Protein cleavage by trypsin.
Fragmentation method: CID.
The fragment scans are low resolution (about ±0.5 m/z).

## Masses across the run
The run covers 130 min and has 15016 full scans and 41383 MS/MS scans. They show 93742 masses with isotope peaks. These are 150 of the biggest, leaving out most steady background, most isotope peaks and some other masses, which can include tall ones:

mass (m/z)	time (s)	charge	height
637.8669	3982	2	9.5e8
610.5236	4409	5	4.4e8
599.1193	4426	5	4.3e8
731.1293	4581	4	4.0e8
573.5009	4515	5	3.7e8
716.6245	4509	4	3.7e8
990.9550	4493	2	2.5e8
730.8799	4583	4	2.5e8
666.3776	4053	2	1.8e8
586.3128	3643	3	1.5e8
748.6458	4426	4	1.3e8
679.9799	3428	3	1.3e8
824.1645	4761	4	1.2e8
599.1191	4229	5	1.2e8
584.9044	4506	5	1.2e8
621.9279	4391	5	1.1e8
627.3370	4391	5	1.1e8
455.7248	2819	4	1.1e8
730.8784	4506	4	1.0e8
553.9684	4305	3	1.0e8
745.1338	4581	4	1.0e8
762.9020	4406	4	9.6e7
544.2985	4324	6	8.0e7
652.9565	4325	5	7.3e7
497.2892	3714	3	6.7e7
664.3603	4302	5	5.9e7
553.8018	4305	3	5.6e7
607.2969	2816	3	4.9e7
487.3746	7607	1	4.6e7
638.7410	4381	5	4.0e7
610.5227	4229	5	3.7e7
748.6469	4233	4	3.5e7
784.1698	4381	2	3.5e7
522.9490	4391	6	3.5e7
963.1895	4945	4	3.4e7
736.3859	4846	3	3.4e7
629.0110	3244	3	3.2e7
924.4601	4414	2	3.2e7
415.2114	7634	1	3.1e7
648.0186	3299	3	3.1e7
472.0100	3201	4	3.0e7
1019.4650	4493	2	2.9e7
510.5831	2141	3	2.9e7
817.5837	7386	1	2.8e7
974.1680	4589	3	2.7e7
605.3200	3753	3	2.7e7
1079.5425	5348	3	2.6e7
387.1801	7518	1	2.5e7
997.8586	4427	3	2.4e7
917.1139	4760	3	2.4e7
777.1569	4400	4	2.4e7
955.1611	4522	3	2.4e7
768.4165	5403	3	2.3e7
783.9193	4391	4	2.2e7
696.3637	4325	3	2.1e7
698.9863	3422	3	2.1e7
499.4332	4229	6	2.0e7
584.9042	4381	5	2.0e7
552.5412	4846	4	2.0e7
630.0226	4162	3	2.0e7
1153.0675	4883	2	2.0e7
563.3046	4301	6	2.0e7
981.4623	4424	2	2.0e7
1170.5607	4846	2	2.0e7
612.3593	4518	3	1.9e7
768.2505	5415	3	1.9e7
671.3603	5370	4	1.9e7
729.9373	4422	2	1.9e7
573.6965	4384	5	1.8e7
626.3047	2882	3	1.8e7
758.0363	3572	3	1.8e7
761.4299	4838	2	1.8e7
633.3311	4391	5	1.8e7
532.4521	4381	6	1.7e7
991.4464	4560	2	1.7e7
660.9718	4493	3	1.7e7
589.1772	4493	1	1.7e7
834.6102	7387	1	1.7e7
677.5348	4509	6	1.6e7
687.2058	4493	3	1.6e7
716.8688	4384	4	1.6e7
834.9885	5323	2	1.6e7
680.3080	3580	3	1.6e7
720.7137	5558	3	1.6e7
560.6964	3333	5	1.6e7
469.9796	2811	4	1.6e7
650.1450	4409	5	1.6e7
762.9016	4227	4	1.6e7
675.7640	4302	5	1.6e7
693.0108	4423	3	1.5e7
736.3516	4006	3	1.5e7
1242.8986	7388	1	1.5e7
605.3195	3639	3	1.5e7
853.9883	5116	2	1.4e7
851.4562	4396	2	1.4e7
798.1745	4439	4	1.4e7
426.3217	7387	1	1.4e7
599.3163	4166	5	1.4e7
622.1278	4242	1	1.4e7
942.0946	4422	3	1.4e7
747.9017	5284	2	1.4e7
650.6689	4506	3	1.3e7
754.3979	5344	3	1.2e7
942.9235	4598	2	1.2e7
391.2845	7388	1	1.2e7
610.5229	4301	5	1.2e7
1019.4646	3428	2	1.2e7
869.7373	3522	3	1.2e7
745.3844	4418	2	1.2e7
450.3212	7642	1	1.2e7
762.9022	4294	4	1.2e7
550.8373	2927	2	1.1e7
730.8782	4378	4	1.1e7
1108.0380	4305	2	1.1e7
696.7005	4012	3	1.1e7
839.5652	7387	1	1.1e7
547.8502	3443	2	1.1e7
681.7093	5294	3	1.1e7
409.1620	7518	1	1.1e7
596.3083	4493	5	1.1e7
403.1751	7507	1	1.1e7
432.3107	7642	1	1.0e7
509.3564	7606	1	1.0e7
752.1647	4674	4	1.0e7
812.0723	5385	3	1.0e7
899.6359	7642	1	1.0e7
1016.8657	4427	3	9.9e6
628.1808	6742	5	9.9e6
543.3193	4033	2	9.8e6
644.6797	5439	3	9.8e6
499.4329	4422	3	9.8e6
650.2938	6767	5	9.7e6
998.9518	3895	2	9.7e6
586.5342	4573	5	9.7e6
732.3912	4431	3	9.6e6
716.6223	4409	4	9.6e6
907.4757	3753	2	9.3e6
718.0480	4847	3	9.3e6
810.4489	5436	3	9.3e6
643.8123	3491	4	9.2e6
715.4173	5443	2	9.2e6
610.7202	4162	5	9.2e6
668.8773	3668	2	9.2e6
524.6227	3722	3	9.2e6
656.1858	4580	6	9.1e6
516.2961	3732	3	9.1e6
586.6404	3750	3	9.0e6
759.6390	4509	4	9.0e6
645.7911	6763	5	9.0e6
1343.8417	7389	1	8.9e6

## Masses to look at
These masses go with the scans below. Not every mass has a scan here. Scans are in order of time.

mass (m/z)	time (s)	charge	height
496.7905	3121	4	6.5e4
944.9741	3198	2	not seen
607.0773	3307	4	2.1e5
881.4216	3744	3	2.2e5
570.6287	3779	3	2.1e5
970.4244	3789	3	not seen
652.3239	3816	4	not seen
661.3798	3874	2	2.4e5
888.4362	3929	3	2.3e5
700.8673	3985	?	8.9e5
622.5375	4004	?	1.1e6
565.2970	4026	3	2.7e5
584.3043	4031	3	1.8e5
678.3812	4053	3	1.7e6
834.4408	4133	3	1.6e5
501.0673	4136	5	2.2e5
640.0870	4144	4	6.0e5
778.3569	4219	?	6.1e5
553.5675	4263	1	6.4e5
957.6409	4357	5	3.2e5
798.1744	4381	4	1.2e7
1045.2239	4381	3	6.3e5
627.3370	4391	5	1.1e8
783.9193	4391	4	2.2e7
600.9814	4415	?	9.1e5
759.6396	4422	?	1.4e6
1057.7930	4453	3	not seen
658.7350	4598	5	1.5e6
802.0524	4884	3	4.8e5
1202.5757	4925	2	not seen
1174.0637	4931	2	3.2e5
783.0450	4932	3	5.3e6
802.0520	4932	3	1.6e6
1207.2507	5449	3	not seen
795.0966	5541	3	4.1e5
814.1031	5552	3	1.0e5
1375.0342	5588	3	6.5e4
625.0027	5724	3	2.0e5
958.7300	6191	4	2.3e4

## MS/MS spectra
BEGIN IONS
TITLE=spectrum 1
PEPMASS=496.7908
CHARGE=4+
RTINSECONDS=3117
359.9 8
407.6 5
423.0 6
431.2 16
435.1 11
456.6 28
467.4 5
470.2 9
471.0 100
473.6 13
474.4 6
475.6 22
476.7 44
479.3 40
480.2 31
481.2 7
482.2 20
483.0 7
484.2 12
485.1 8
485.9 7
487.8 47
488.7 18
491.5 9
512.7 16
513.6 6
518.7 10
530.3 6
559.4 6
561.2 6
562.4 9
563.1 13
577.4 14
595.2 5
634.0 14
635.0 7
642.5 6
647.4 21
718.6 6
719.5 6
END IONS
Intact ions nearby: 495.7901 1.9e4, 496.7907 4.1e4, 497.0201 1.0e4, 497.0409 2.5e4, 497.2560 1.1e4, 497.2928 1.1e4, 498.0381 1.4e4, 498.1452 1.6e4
Peptide call: SRVNRLSVLGAITSVQQR - fairly high
Annotation: 431.2 -> y3+, 530.3 -> y4+, 577.4 -> b11++ or y11-H2O++, 634.0 -> b12++

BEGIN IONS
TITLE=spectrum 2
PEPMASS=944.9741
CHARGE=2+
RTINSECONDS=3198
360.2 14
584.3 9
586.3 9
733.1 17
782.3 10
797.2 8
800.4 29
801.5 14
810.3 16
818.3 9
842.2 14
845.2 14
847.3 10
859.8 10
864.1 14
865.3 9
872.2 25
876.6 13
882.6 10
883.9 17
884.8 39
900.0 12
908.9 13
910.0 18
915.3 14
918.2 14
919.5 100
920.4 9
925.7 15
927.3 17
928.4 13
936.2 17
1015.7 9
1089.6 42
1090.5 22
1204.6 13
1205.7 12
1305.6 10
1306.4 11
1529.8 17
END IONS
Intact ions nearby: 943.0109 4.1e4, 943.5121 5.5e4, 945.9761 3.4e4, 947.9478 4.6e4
Peptide call: [Carbamidomethyl]-VIEGQTDPDYQLLGQR - very low
Annotation: 360.2 -> y3+, 584.3 -> b5+, 586.3 -> y5+, 782.3 -> b7-H2O+, 800.4 -> b7+, 801.5 -> b7+ M+1, 810.3 -> y14++, 936.2 -> p-H2O++, 1089.6 -> y9+, 1090.5 -> y9+ M+1, 1204.6 -> y10+, 1205.7 -> y10+ M+1, 1305.6 -> y11+, 1529.8 -> b13+

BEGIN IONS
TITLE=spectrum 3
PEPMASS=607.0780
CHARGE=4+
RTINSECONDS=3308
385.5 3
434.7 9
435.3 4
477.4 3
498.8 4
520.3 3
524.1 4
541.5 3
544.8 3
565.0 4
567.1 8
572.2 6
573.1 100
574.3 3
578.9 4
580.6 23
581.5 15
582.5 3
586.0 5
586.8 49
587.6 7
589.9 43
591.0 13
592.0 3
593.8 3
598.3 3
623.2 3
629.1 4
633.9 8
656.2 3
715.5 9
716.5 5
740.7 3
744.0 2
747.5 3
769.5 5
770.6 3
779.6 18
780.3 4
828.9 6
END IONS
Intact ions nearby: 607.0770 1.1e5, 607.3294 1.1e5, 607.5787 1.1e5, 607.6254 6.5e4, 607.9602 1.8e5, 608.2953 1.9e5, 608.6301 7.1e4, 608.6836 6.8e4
Peptide call: RELQELVQYPVEH[Carbamidomethyl]PDKFLK - very low or RELQELVQYPVE[Carbamidomethyl]HPDKFLK - very low
Too few site-determining ions to place the modification firmly.
Annotation (best match): 434.7 -> b7++, 580.6 -> b9++, 656.2 -> b5+, 715.5 -> y11++, 747.5 -> y6+, 769.5 -> b6+, 770.6 -> b6+ M+1, 779.6 -> y12++, 828.9 -> y13++

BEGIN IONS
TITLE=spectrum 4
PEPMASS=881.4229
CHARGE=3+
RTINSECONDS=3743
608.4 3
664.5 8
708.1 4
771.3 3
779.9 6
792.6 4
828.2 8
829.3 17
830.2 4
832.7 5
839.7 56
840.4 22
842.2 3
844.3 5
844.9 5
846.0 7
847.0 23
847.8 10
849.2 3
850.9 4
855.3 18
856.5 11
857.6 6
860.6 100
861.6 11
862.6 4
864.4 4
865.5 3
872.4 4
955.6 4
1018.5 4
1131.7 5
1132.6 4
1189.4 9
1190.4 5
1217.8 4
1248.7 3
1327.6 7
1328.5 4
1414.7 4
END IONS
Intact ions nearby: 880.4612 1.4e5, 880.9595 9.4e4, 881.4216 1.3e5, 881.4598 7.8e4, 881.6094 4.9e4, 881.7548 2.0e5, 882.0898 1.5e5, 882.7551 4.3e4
Peptide call: [Carbamidomethyl]-AHDGGIYAISWSPDSTHLLSASGDK - very low or AH[Carbamidomethyl]DGGIYAISWSPDSTHLLSASGDK - very low
Too few site-determining ions to place the modification firmly.
Annotation (best match): 608.4 -> b6+, 664.5 -> y13++, 708.1 -> y14++, 771.3 -> b7+, 842.2 -> b8+, 955.6 -> b9+, 1131.7 -> y22++, 1189.4 -> y23++, 1327.6 -> y13+, 1328.5 -> y13+ M+1, 1414.7 -> y14+

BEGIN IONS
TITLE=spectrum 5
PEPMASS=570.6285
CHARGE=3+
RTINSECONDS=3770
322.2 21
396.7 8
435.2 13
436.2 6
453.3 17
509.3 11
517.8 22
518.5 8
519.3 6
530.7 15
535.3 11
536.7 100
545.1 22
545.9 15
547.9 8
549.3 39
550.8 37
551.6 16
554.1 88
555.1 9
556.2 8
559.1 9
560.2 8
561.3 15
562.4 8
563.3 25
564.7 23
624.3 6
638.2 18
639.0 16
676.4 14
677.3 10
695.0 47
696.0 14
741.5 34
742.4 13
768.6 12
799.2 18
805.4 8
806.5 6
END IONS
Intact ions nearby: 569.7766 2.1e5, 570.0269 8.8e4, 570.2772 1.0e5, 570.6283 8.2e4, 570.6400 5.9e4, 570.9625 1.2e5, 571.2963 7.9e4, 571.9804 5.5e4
Peptide call: KM[Oxidation]LDQC[Carbamidomethyl]LELQLFR - high
Annotation: 322.2 -> y2+, 396.7 -> b6++, 435.2 -> y3+, 453.3 -> b7++, 517.8 -> b8++, 563.3 -> y4+, 564.7 -> p-H2O+++, 638.2 -> b10++, 676.4 -> y5+, 695.0 -> b11++, 768.6 -> b12++, 805.4 -> y6+

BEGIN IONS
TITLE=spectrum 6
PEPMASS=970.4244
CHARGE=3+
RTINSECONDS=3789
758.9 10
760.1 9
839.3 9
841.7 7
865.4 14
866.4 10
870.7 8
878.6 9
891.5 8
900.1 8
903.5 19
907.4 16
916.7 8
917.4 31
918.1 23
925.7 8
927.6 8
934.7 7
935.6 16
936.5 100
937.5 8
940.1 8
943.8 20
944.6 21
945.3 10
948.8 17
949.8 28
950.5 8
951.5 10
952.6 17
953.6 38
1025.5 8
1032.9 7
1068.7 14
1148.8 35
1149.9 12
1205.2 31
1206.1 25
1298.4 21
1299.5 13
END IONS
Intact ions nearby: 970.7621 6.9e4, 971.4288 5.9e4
Peptide call: NSLWIC[Carbamidomethyl]SNEEC[Carbamidomethyl]PGEC[Carbamidomethyl]LVTGQSH[Carbamidomethyl]FK - very low or NSLWIC[Carbamidomethyl]SNEEC[Carbamidomethyl]PGE[Carbamidomethyl]C[Carbamidomethyl]LVTGQSHFK - very low
Too few site-determining ions to place the modification firmly.
Annotation (best match): 758.9 -> y13++, 903.5 -> y15++ or y22+++, 1068.7 -> y18++, 1148.8 -> y19++, 1205.2 -> y20++, 1298.4 -> y21++

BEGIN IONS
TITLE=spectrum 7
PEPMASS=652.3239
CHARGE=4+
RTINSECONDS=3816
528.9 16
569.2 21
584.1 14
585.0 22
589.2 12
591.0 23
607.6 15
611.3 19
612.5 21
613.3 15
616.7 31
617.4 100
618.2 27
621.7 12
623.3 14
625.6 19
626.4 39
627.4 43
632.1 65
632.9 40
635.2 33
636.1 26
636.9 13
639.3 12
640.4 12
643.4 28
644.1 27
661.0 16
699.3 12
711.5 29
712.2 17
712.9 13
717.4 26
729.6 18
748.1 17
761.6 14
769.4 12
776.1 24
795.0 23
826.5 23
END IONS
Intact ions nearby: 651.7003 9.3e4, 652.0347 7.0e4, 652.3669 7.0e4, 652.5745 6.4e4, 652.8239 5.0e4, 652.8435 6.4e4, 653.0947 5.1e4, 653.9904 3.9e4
Peptide call: LQRELEDATETADAMNREVSSLK - fairly high
Annotation: 625.6 -> y11++, 640.4 -> b5+, 661.0 -> y12++, 711.5 -> y13++, 769.4 -> b6+, 776.1 -> y14++, 826.5 -> y15++

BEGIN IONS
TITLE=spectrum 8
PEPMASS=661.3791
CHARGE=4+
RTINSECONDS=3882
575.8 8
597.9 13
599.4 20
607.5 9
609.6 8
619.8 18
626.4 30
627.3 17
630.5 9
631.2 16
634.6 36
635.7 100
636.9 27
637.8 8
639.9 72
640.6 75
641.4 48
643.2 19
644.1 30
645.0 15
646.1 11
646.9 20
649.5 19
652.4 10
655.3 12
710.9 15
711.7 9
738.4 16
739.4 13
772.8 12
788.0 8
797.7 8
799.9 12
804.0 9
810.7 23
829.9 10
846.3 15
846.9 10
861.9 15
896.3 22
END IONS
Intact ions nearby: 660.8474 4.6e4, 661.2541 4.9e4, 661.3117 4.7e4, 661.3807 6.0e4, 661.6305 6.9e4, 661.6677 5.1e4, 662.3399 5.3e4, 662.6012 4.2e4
Peptide call: unknown

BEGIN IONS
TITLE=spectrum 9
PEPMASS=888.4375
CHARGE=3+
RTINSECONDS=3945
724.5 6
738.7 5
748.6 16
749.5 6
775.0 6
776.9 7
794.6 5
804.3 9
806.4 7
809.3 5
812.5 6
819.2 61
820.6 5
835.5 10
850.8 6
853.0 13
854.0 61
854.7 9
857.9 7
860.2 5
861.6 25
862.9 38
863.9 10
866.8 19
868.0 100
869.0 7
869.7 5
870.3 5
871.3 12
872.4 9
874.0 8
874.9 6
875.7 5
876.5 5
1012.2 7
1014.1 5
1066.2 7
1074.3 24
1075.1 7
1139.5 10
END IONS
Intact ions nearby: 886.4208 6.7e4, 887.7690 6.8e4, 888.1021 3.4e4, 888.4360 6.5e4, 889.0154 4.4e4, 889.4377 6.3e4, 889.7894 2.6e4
Peptide call: unassigned

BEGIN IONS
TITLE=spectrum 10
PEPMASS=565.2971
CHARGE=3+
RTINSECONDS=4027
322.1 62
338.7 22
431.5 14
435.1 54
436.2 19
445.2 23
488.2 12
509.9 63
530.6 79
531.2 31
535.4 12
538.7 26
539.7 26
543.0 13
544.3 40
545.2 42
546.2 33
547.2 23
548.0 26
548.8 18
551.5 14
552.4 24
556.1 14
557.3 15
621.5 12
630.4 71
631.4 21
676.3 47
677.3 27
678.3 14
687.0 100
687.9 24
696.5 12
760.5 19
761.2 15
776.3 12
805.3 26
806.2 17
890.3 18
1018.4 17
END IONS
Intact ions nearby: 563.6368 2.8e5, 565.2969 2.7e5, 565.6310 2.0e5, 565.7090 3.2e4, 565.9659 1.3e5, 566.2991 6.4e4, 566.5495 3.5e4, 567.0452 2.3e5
Relative to scan 5, the neutral mass is about 15.99 Da lighter. The peaks in common include scan 5's y2+, y3+, y5+ and y6+. Shifted by that mass, divided by the ion's charge: scan 5's b7++ to 445.2, b8++ to 509.9, b10++ to 630.4, b11++ to 687.0, b12++ to 760.5.
Peptide call: KMLDQC[Carbamidomethyl]LELQLFR - high
Annotation: 322.1 -> y2+, 338.7 -> y5++, 435.1 -> y3+, 436.2 -> y3+ M+1, 445.2 -> b7++, 488.2 -> b4+, 509.9 -> b8++, 545.2 -> y4-H2O+, 557.3 -> b9-H2O++, 630.4 -> b10++, 676.3 -> y5+, 677.3 -> y5+ M+1, 687.0 -> b11++, 760.5 -> b12++, 776.3 -> b6+, 805.3 -> y6+, 806.2 -> y6+ M+1, 1018.4 -> b8+

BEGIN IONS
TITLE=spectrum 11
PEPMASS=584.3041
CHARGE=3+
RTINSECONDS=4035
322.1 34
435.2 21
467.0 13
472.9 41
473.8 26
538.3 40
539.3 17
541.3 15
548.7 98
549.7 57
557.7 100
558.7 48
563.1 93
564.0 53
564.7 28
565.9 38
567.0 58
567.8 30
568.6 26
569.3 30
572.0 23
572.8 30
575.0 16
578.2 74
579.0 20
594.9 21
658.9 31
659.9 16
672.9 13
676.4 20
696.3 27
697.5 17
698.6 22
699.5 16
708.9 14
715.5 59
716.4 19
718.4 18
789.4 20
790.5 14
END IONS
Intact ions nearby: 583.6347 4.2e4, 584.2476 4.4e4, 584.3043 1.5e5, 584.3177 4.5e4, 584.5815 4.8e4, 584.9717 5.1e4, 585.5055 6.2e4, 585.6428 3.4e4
Relative to scan 10, the neutral mass is about 57.02 Da heavier. The peaks in common include that scan's y2+, y3+ and y5+. Moved by the same mass, divided by the ion's charge: scan 10's b8++ to 538.3, b10++ to 658.9, b11++ to 715.5.
Peptide call: [Carbamidomethyl]-KMLDQC[Carbamidomethyl]LELQLFR - low or KM[Carbamidomethyl]LDQC[Carbamidomethyl]LELQLFR - very low
Too few site-determining ions to place the modification firmly.
Annotation (best match): 322.1 -> y2+, 435.2 -> y3+, 538.3 -> b8++, 563.1 -> y4+, 578.2 -> p-H2O+++, 594.9 -> b9++ or y9-H2O++, 658.9 -> b10++, 676.4 -> y5+, 715.5 -> b11++

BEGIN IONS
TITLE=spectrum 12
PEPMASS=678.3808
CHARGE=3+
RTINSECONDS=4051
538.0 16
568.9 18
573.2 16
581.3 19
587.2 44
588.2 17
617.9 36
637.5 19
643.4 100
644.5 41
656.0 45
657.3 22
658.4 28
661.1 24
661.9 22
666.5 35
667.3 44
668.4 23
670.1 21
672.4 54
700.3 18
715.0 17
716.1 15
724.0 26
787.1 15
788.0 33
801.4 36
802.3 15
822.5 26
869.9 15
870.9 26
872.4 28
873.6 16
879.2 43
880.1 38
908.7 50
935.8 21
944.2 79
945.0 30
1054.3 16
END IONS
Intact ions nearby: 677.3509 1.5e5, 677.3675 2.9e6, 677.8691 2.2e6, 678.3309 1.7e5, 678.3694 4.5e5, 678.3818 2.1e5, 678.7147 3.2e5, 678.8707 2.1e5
Peptide call: YLLAEKENLSATLQQLAK - high
Annotation: 538.0 -> b9++, 581.3 -> b10++, 587.2 -> y5+, 588.2 -> y5+ M+1, 658.4 -> y12++ or b12-H2O++, 667.3 -> b12++, 672.4 -> p-H2O+++, 700.3 -> y6+, 715.0 -> b13-H2O++, 724.0 -> b13++, 787.1 -> y14++, 788.0 -> b14++, 801.4 -> y7+, 802.3 -> y7+ M+1, 822.5 -> y15++, 872.4 -> y8+, 873.6 -> y8+ M+1, 879.2 -> y16++, 908.7 -> b16++, 935.8 -> y17++, 944.2 -> b17++

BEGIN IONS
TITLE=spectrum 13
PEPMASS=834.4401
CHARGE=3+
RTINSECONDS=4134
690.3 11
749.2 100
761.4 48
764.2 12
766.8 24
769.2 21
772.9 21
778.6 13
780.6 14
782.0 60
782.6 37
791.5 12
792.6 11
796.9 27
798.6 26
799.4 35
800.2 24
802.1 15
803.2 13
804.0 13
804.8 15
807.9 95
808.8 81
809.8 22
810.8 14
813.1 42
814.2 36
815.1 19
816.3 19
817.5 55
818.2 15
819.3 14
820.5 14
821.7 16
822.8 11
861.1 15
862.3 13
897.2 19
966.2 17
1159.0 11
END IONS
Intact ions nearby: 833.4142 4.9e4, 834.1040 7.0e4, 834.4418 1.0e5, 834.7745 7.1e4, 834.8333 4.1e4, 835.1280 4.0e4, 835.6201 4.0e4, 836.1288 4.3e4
Peptide call: AIEEQHAALLRHWEQLLEASR with an M+1 precursor - low
Annotation: 690.3 -> b6-H2O+, 761.4 -> b7-H2O+, 778.6 -> b13++, 816.3 -> y7+, 897.2 -> y15++

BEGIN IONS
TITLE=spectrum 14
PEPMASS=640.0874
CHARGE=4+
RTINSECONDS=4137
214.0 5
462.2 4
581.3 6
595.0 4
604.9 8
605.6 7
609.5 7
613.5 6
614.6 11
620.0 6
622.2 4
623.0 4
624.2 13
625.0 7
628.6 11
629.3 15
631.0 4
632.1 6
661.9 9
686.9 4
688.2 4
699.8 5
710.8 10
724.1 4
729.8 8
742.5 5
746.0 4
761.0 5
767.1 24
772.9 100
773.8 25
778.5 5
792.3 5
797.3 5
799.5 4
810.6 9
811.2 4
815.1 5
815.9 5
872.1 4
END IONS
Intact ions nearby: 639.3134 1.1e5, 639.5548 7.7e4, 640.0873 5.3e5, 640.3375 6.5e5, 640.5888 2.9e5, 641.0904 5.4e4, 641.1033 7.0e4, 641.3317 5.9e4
Peptide call: [Carbamidomethyl]-AIEEQHAALLRHWEQLLEASR - low or AIEEQHAALLRHWE[Carbamidomethyl]QLLEASR - very low or AIEEQHAALLRH[Carbamidomethyl]WEQLLEASR - very low or AIEEQH[Carbamidomethyl]AALLRHWEQLLEASR - very low
Too few site-determining ions to place the modification firmly.
Annotation (best match): 462.2 -> y4+, 624.2 -> b15+++, 661.9 -> b16+++, 729.8 -> y18+++, 772.9 -> y19+++, 799.5 -> y7-NH3+, 810.6 -> y20+++

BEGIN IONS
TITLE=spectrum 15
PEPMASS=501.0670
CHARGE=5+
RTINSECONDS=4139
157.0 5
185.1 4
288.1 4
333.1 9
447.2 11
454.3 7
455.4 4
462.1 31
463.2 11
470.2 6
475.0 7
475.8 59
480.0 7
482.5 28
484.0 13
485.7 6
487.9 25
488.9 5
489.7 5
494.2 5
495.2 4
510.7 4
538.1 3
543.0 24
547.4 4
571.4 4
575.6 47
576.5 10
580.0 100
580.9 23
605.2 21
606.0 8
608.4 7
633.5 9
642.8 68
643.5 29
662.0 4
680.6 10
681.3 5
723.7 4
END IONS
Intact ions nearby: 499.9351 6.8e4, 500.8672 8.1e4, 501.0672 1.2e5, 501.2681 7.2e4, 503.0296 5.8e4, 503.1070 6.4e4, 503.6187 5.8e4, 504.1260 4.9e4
Peptide call: AIEEQHAALLRHWEQLLEASR with an M+1 precursor - medium
Annotation: 185.1 -> b2+, 288.1 -> y5++, 333.1 -> y3+, 462.1 -> y4+, 463.2 -> y4+ M+1, 475.8 -> y11+++, 482.5 -> b9++, 575.6 -> y5+, 576.5 -> y5+ M+1, 605.2 -> b15+++, 642.8 -> b16+++, 680.6 -> b17+++

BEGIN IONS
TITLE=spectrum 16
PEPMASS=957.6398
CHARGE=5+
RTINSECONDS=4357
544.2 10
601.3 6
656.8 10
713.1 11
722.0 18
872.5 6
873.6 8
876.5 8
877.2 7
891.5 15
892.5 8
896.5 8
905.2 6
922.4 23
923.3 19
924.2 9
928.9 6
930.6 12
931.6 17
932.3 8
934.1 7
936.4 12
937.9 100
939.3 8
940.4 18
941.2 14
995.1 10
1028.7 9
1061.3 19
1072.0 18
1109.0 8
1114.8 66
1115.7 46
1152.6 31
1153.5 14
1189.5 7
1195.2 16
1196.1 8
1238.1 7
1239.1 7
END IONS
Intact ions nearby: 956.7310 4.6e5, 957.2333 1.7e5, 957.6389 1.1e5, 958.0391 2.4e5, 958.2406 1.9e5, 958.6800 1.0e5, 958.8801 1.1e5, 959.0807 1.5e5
Peptide call: RC[Carbamidomethyl]VQPTESNEQIEETDVYQDLC[Carbamidomethyl]WEHLSEEYVC[Carbamidomethyl]SRPLVGK with an M+1 precursor - medium
Annotation: 544.2 -> b4+, 601.3 -> b10++, 722.0 -> b12++, 940.4 -> b8-H2O+, 995.1 -> y24+++, 1028.7 -> y25+++, 1114.8 -> y27+++, 1152.6 -> y28+++, 1195.2 -> y29+++, 1238.1 -> y30+++

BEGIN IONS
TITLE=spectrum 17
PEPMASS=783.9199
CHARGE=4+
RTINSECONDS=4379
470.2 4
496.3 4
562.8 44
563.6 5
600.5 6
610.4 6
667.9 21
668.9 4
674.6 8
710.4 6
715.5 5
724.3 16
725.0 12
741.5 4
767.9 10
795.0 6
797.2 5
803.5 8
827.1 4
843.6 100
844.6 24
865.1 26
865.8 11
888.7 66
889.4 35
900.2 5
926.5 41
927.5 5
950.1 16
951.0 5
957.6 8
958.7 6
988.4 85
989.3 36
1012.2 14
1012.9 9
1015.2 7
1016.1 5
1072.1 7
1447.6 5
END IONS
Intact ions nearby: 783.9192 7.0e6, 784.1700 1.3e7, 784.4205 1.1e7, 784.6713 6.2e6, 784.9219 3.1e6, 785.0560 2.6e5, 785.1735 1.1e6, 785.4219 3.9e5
Peptide call: VADALANAAGHLDDLPGALSALSDLHAHKLR - high
Annotation: 470.2 -> b5+, 496.3 -> b11++, 562.8 -> y16+++, 600.5 -> y17+++, 610.4 -> b13++, 667.9 -> b14++, 674.6 -> y12++, 715.5 -> b15-H2O++, 724.3 -> b15++, 795.0 -> y15++, 803.5 -> y23+++, 843.6 -> y16++, 865.1 -> y25+++, 888.7 -> y26+++, 900.2 -> y17++, 926.5 -> y27+++, 950.1 -> y28+++, 957.6 -> y18++, 988.4 -> y29+++, 1012.2 -> y30+++, 1015.2 -> y19++, 1447.6 -> b15+

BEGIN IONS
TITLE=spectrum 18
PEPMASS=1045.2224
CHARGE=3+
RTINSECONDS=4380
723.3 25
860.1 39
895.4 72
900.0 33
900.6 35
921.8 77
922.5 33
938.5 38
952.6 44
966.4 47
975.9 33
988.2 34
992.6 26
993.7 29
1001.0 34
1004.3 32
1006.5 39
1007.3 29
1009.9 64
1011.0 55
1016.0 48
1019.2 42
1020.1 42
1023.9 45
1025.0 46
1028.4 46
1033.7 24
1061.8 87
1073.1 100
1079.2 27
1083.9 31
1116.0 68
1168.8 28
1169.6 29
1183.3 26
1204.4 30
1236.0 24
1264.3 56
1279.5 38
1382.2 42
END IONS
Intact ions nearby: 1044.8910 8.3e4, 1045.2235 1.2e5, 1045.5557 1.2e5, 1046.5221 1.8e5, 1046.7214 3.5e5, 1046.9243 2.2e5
Peptide call: VADALANAAGHLDDLPGALSALSDLHAHKLR with an M+1 precursor - low or VADALAN[Deamidated]AAGHLDDLPGALSALSDLHAHKLR - very low
The 1 Da shift has two readings: isotope or deamidation.
Annotation (best match): 900.0 -> y17++, 1168.8 -> y22++, 1204.4 -> y23++

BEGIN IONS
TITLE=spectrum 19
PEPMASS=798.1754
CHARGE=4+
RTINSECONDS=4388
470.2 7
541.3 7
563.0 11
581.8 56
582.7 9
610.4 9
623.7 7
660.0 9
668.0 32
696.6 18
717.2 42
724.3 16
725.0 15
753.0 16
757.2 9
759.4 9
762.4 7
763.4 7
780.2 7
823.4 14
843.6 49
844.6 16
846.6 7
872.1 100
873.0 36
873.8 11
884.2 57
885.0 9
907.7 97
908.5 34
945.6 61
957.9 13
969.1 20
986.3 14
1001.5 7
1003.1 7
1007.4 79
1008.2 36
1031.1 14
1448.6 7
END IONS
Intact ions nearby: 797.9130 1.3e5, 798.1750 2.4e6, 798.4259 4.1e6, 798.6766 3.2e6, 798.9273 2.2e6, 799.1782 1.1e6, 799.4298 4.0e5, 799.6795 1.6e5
Peptide call: VADALANAAGHLDDLPGALSALSDLHAH[Carbamidomethyl]KLR - very low or VADALANAAGHLDDLPGALSALSDLH[Carbamidomethyl]AHKLR - very low
Too few site-determining ions to place the modification firmly.
Annotation (best match): 470.2 -> b5+, 541.3 -> b6+, 581.8 -> y16+++, 610.4 -> y4+, 623.7 -> y10++, 668.0 -> b14++, 724.3 -> b15++, 759.4 -> y13++, 823.4 -> y15++, 872.1 -> y16++, 884.2 -> y25+++, 907.7 -> y26+++, 945.6 -> y27+++, 969.1 -> y28+++, 986.3 -> y18++, 1007.4 -> y29+++, 1031.1 -> y30+++

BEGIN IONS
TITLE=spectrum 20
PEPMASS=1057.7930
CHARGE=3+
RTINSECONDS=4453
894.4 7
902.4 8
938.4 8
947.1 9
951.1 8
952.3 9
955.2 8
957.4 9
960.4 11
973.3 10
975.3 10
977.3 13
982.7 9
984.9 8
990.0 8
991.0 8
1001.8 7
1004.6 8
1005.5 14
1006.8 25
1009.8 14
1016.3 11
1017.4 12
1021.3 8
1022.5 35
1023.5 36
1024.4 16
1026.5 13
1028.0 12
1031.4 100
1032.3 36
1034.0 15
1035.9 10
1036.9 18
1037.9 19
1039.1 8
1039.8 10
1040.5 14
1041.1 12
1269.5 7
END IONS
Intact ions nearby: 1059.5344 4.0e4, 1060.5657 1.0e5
Peptide call: [Carbamidomethyl]-SEPDKADPFSFEGPEIVDC[Carbamidomethyl]DGC[Carbamidomethyl]TIDWK - very low
Annotation: 902.4 -> b16++, 938.4 -> y16-H2O++, 952.3 -> b17++, 1026.5 -> b9-H2O+, 1269.5 -> y10+

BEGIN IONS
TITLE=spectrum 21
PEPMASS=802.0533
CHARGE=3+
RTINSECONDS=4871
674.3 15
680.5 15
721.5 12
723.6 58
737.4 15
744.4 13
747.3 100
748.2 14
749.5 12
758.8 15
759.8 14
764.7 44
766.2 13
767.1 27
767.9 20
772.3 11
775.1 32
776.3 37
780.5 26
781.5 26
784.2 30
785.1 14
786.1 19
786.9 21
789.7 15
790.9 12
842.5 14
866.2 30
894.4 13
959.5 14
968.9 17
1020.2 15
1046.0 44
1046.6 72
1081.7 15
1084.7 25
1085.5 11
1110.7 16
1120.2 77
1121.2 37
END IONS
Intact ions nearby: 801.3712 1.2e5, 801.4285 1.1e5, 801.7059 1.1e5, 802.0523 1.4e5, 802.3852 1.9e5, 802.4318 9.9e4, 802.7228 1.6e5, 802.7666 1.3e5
Peptide call: [Carbamidomethyl]-ARGEELDEDLFLQLTGGHEAF - very low or ARGEELDEDLFLQLTGGH[Carbamidomethyl]EAF - very low
Too few site-determining ions to place the modification firmly.
Annotation (best match): 723.6 -> b12++ or b19+++, 747.3 -> b20+++, 959.5 -> y9+, 1020.2 -> b18++, 1084.7 -> b19++, 1120.2 -> b20++

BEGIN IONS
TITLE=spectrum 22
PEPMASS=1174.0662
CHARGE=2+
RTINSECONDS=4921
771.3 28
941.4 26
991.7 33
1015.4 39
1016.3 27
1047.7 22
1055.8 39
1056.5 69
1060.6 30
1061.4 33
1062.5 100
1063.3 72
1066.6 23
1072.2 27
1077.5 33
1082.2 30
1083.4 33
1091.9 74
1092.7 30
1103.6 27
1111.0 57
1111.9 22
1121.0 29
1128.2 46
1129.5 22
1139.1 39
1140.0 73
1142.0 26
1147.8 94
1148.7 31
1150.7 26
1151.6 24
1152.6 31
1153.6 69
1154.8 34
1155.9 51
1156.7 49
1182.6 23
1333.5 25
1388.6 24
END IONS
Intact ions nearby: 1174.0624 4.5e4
Peptide call: ARGEELDEDLFLQLTGGHEAF - fairly high
Annotation: 771.3 -> b7+, 941.4 -> y9-H2O+, 991.7 -> b18++, 1015.4 -> b9+, 1016.3 -> b9+ M+1, 1060.6 -> y19++, 1388.6 -> b12+

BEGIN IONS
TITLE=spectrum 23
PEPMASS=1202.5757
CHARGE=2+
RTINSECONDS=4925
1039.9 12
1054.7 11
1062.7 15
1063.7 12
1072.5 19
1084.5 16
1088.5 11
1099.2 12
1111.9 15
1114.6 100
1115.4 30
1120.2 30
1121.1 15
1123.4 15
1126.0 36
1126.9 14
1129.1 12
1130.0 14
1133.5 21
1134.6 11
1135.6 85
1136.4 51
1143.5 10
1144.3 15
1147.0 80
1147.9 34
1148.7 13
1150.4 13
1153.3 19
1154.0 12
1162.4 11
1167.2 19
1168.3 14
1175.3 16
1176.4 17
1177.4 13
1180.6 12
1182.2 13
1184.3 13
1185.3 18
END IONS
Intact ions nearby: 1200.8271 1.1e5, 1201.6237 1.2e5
Peptide call: no peptide assigned

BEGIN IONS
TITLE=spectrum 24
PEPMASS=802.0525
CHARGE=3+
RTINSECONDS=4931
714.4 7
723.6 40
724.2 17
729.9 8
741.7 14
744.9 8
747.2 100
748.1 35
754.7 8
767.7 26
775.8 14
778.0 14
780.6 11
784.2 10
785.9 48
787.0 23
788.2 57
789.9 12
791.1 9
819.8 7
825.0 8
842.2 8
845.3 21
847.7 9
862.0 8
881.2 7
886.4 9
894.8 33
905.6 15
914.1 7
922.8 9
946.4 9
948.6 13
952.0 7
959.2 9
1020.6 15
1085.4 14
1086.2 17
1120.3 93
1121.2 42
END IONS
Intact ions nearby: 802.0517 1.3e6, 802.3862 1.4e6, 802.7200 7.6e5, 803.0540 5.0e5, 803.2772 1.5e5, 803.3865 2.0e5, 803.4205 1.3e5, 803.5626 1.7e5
Peptide call: no reliable match

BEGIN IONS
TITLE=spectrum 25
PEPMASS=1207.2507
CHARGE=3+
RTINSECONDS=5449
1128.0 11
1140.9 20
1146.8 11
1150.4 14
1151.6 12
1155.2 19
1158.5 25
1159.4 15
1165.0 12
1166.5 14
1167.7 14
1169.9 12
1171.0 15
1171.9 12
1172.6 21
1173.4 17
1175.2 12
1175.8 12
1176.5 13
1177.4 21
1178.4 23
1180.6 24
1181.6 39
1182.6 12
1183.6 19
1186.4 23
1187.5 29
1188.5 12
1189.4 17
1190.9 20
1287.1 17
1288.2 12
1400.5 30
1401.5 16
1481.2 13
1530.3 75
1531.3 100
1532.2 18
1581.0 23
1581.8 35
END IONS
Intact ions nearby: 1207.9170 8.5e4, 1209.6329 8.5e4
Peptide call: SLC[Carbamidomethyl]VTPYPEPSEC[Carbamidomethyl]SWKDPEAEAALELALSITR - very low
Annotation: 1287.1 -> y23++, 1400.5 -> y25++, 1530.3 -> y27++, 1581.0 -> y28++

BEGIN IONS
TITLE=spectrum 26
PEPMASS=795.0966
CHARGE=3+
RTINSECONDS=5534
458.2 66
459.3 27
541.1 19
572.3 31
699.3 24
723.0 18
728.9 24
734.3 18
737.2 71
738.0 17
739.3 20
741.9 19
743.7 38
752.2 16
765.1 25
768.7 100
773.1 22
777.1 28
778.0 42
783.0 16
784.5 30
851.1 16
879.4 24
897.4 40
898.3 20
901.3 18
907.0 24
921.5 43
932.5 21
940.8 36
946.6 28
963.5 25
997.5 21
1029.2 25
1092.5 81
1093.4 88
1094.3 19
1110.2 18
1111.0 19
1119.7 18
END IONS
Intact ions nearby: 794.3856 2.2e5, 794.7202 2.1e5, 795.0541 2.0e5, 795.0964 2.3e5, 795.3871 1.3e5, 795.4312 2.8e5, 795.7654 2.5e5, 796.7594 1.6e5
Peptide call: AQPVVMATVQLMVQDSLNPTLK - low
Annotation: 458.2 -> y4+, 459.3 -> y4+ M+1, 572.3 -> y5+, 743.7 -> y13++, 784.5 -> y14-H2O++, 879.4 -> y16++ or b9-H2O+, 897.4 -> b9+, 898.3 -> b9+ M+1, 963.5 -> b18++, 997.5 -> y9-H2O+ or a10+, 1092.5 -> y20++, 1110.2 -> b21-H2O++

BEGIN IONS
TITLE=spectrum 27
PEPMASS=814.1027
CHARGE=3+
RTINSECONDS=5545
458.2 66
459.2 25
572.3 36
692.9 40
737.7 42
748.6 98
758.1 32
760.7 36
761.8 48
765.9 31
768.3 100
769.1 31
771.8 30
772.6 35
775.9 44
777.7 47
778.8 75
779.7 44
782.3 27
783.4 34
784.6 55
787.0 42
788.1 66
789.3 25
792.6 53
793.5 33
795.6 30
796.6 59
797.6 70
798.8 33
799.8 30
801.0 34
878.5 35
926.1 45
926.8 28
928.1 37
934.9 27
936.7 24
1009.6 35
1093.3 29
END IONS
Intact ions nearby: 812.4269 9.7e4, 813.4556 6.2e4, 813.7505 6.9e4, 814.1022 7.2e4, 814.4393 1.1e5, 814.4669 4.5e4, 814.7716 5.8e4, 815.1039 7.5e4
Peptide call: [Carbamidomethyl]-AQPVVMATVQLMVQDSLNPTLK - very low
Annotation: 458.2 -> y4+, 459.2 -> y4+ M+1, 572.3 -> y5+, 772.6 -> y7+, 777.7 -> b14++, 878.5 -> b16++, 934.9 -> b17++

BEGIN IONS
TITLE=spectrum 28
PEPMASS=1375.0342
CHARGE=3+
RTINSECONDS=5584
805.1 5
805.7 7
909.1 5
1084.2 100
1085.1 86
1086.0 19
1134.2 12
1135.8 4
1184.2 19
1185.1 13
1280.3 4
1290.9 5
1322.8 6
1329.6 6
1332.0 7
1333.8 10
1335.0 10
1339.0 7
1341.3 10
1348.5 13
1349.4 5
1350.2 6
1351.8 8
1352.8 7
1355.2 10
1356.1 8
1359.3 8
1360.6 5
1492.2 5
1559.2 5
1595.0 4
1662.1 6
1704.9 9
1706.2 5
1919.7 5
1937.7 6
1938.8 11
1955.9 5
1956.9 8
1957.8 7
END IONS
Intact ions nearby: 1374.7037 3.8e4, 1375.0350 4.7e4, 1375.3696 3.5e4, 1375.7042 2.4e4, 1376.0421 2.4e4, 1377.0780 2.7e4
Peptide call: TVSSVLQSGFYSLSSLVTVPSSTWPSQTVIC[Carbamidomethyl]NVAHPASK with an M+1 precursor - low or TVSSVLQSGFYSLSSLVTVPSSTWPSQTVIC[Carbamidomethyl]N[Deamidated]VAHPASK - very low
The 1 Da shift has two readings: isotope or deamidation.
Annotation (best match): 805.1 -> y15++, 1084.2 -> y20++, 1184.2 -> y22++, 1333.8 -> y25++, 1351.8 -> b13-H2O+, 1352.8 -> b13-H2O+ M+1, 1955.9 -> b19+

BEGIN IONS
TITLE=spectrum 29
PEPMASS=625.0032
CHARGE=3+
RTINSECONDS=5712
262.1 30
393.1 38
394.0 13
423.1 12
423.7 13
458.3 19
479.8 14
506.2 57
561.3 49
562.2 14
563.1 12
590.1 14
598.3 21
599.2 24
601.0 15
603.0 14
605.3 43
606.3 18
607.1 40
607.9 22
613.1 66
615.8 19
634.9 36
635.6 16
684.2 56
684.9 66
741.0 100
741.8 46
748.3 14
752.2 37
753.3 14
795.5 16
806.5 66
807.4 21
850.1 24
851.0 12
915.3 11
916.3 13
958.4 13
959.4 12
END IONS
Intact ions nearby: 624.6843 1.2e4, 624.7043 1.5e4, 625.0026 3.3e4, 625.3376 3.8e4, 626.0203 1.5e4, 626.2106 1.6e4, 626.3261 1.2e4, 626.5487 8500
Peptide call: [Carbamidomethyl]-IITTDFPLYFVIMSR - low
Annotation: 262.1 -> y2+, 393.1 -> y3+, 394.0 -> y3+ M+1, 423.1 -> b7++, 458.3 -> y7++ or a4+, 479.8 -> b8++, 506.2 -> y4+, 561.3 -> b9++, 605.3 -> y5+, 606.3 -> y5+ M+1, 634.9 -> b10++, 684.2 -> b11++, 741.0 -> b12++, 748.3 -> b6+, 752.2 -> y6+, 753.3 -> y6+ M+1, 795.5 -> y13++, 806.5 -> b13++, 850.1 -> b14++, 915.3 -> y7+, 958.4 -> b8+

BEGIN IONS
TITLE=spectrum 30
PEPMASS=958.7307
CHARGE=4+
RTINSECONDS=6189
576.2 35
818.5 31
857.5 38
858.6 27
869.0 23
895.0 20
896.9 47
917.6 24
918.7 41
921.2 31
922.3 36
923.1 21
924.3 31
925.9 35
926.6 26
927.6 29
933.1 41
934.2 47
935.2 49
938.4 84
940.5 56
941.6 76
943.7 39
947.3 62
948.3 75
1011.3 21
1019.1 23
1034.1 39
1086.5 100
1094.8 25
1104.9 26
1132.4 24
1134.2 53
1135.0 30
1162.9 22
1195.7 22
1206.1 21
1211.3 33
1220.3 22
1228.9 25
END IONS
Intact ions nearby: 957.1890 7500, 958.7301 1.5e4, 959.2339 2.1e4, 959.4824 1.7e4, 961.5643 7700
Peptide call: HFEIDAHIFEPQGISMLDAEASFITNDLLGSALTK with an M+1 precursor - medium
Annotation: 576.2 -> y6+, 917.6 -> y9+, 1220.3 -> b22++

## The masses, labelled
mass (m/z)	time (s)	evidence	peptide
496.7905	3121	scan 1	SRVNRLSVLGAITSVQQR
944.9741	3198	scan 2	[Carbamidomethyl]-VIEGQTDPDYQLLGQR (only a guess)
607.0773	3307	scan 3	RELQELVQYPVEH[Carbamidomethyl]PDKFLK (only a guess)
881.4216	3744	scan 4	[Carbamidomethyl]-AHDGGIYAISWSPDSTHLLSASGDK (only a guess)
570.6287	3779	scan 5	KM[Oxidation]LDQC[Carbamidomethyl]LELQLFR
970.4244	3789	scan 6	NSLWIC[Carbamidomethyl]SNEEC[Carbamidomethyl]PGEC[Carbamidomethyl]LVTGQSH[Carbamidomethyl]FK (only a guess)
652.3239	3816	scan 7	LQRELEDATETADAMNREVSSLK
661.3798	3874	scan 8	unknown
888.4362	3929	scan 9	unknown
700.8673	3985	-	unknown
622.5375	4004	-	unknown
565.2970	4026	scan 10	KMLDQC[Carbamidomethyl]LELQLFR
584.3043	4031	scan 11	[Carbamidomethyl]-KMLDQC[Carbamidomethyl]LELQLFR (uncertain)
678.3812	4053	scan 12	YLLAEKENLSATLQQLAK
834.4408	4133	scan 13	AIEEQHAALLRHWEQLLEASR with an M+1 precursor (only a guess)
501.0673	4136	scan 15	AIEEQHAALLRHWEQLLEASR with an M+1 precursor (uncertain)
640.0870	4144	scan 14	[Carbamidomethyl]-AIEEQHAALLRHWEQLLEASR (only a guess)
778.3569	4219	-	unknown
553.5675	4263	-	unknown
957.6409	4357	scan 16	RC[Carbamidomethyl]VQPTESNEQIEETDVYQDLC[Carbamidomethyl]WEHLSEEYVC[Carbamidomethyl]SRPLVGK with an M+1 precursor (uncertain)
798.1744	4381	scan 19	VADALANAAGHLDDLPGALSALSDLHAH[Carbamidomethyl]KLR (only a guess)
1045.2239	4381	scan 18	VADALANAAGHLDDLPGALSALSDLHAHKLR with an M+1 precursor (only a guess)
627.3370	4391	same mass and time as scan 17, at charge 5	VADALANAAGHLDDLPGALSALSDLHAHKLR
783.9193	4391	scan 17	VADALANAAGHLDDLPGALSALSDLHAHKLR
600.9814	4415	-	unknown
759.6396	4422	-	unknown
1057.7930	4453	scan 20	[Carbamidomethyl]-SEPDKADPFSFEGPEIVDC[Carbamidomethyl]DGC[Carbamidomethyl]TIDWK (only a guess)
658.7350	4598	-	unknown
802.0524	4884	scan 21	[Carbamidomethyl]-ARGEELDEDLFLQLTGGHEAF (only a guess)
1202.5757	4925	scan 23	unknown
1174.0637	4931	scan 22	ARGEELDEDLFLQLTGGHEAF
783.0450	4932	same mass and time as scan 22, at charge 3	ARGEELDEDLFLQLTGGHEAF
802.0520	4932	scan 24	unknown
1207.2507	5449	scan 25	SLC[Carbamidomethyl]VTPYPEPSEC[Carbamidomethyl]SWKDPEAEAALELALSITR (only a guess)
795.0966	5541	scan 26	AQPVVMATVQLMVQDSLNPTLK (uncertain)
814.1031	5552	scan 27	[Carbamidomethyl]-AQPVVMATVQLMVQDSLNPTLK (only a guess)
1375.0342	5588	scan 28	TVSSVLQSGFYSLSSLVTVPSSTWPSQTVIC[Carbamidomethyl]NVAHPASK with an M+1 precursor (only a guess)
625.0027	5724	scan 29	[Carbamidomethyl]-IITTDFPLYFVIMSR (uncertain)
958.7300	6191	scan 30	HFEIDAHIFEPQGISMLDAEASFITNDLLGSALTK with an M+1 precursor (uncertain)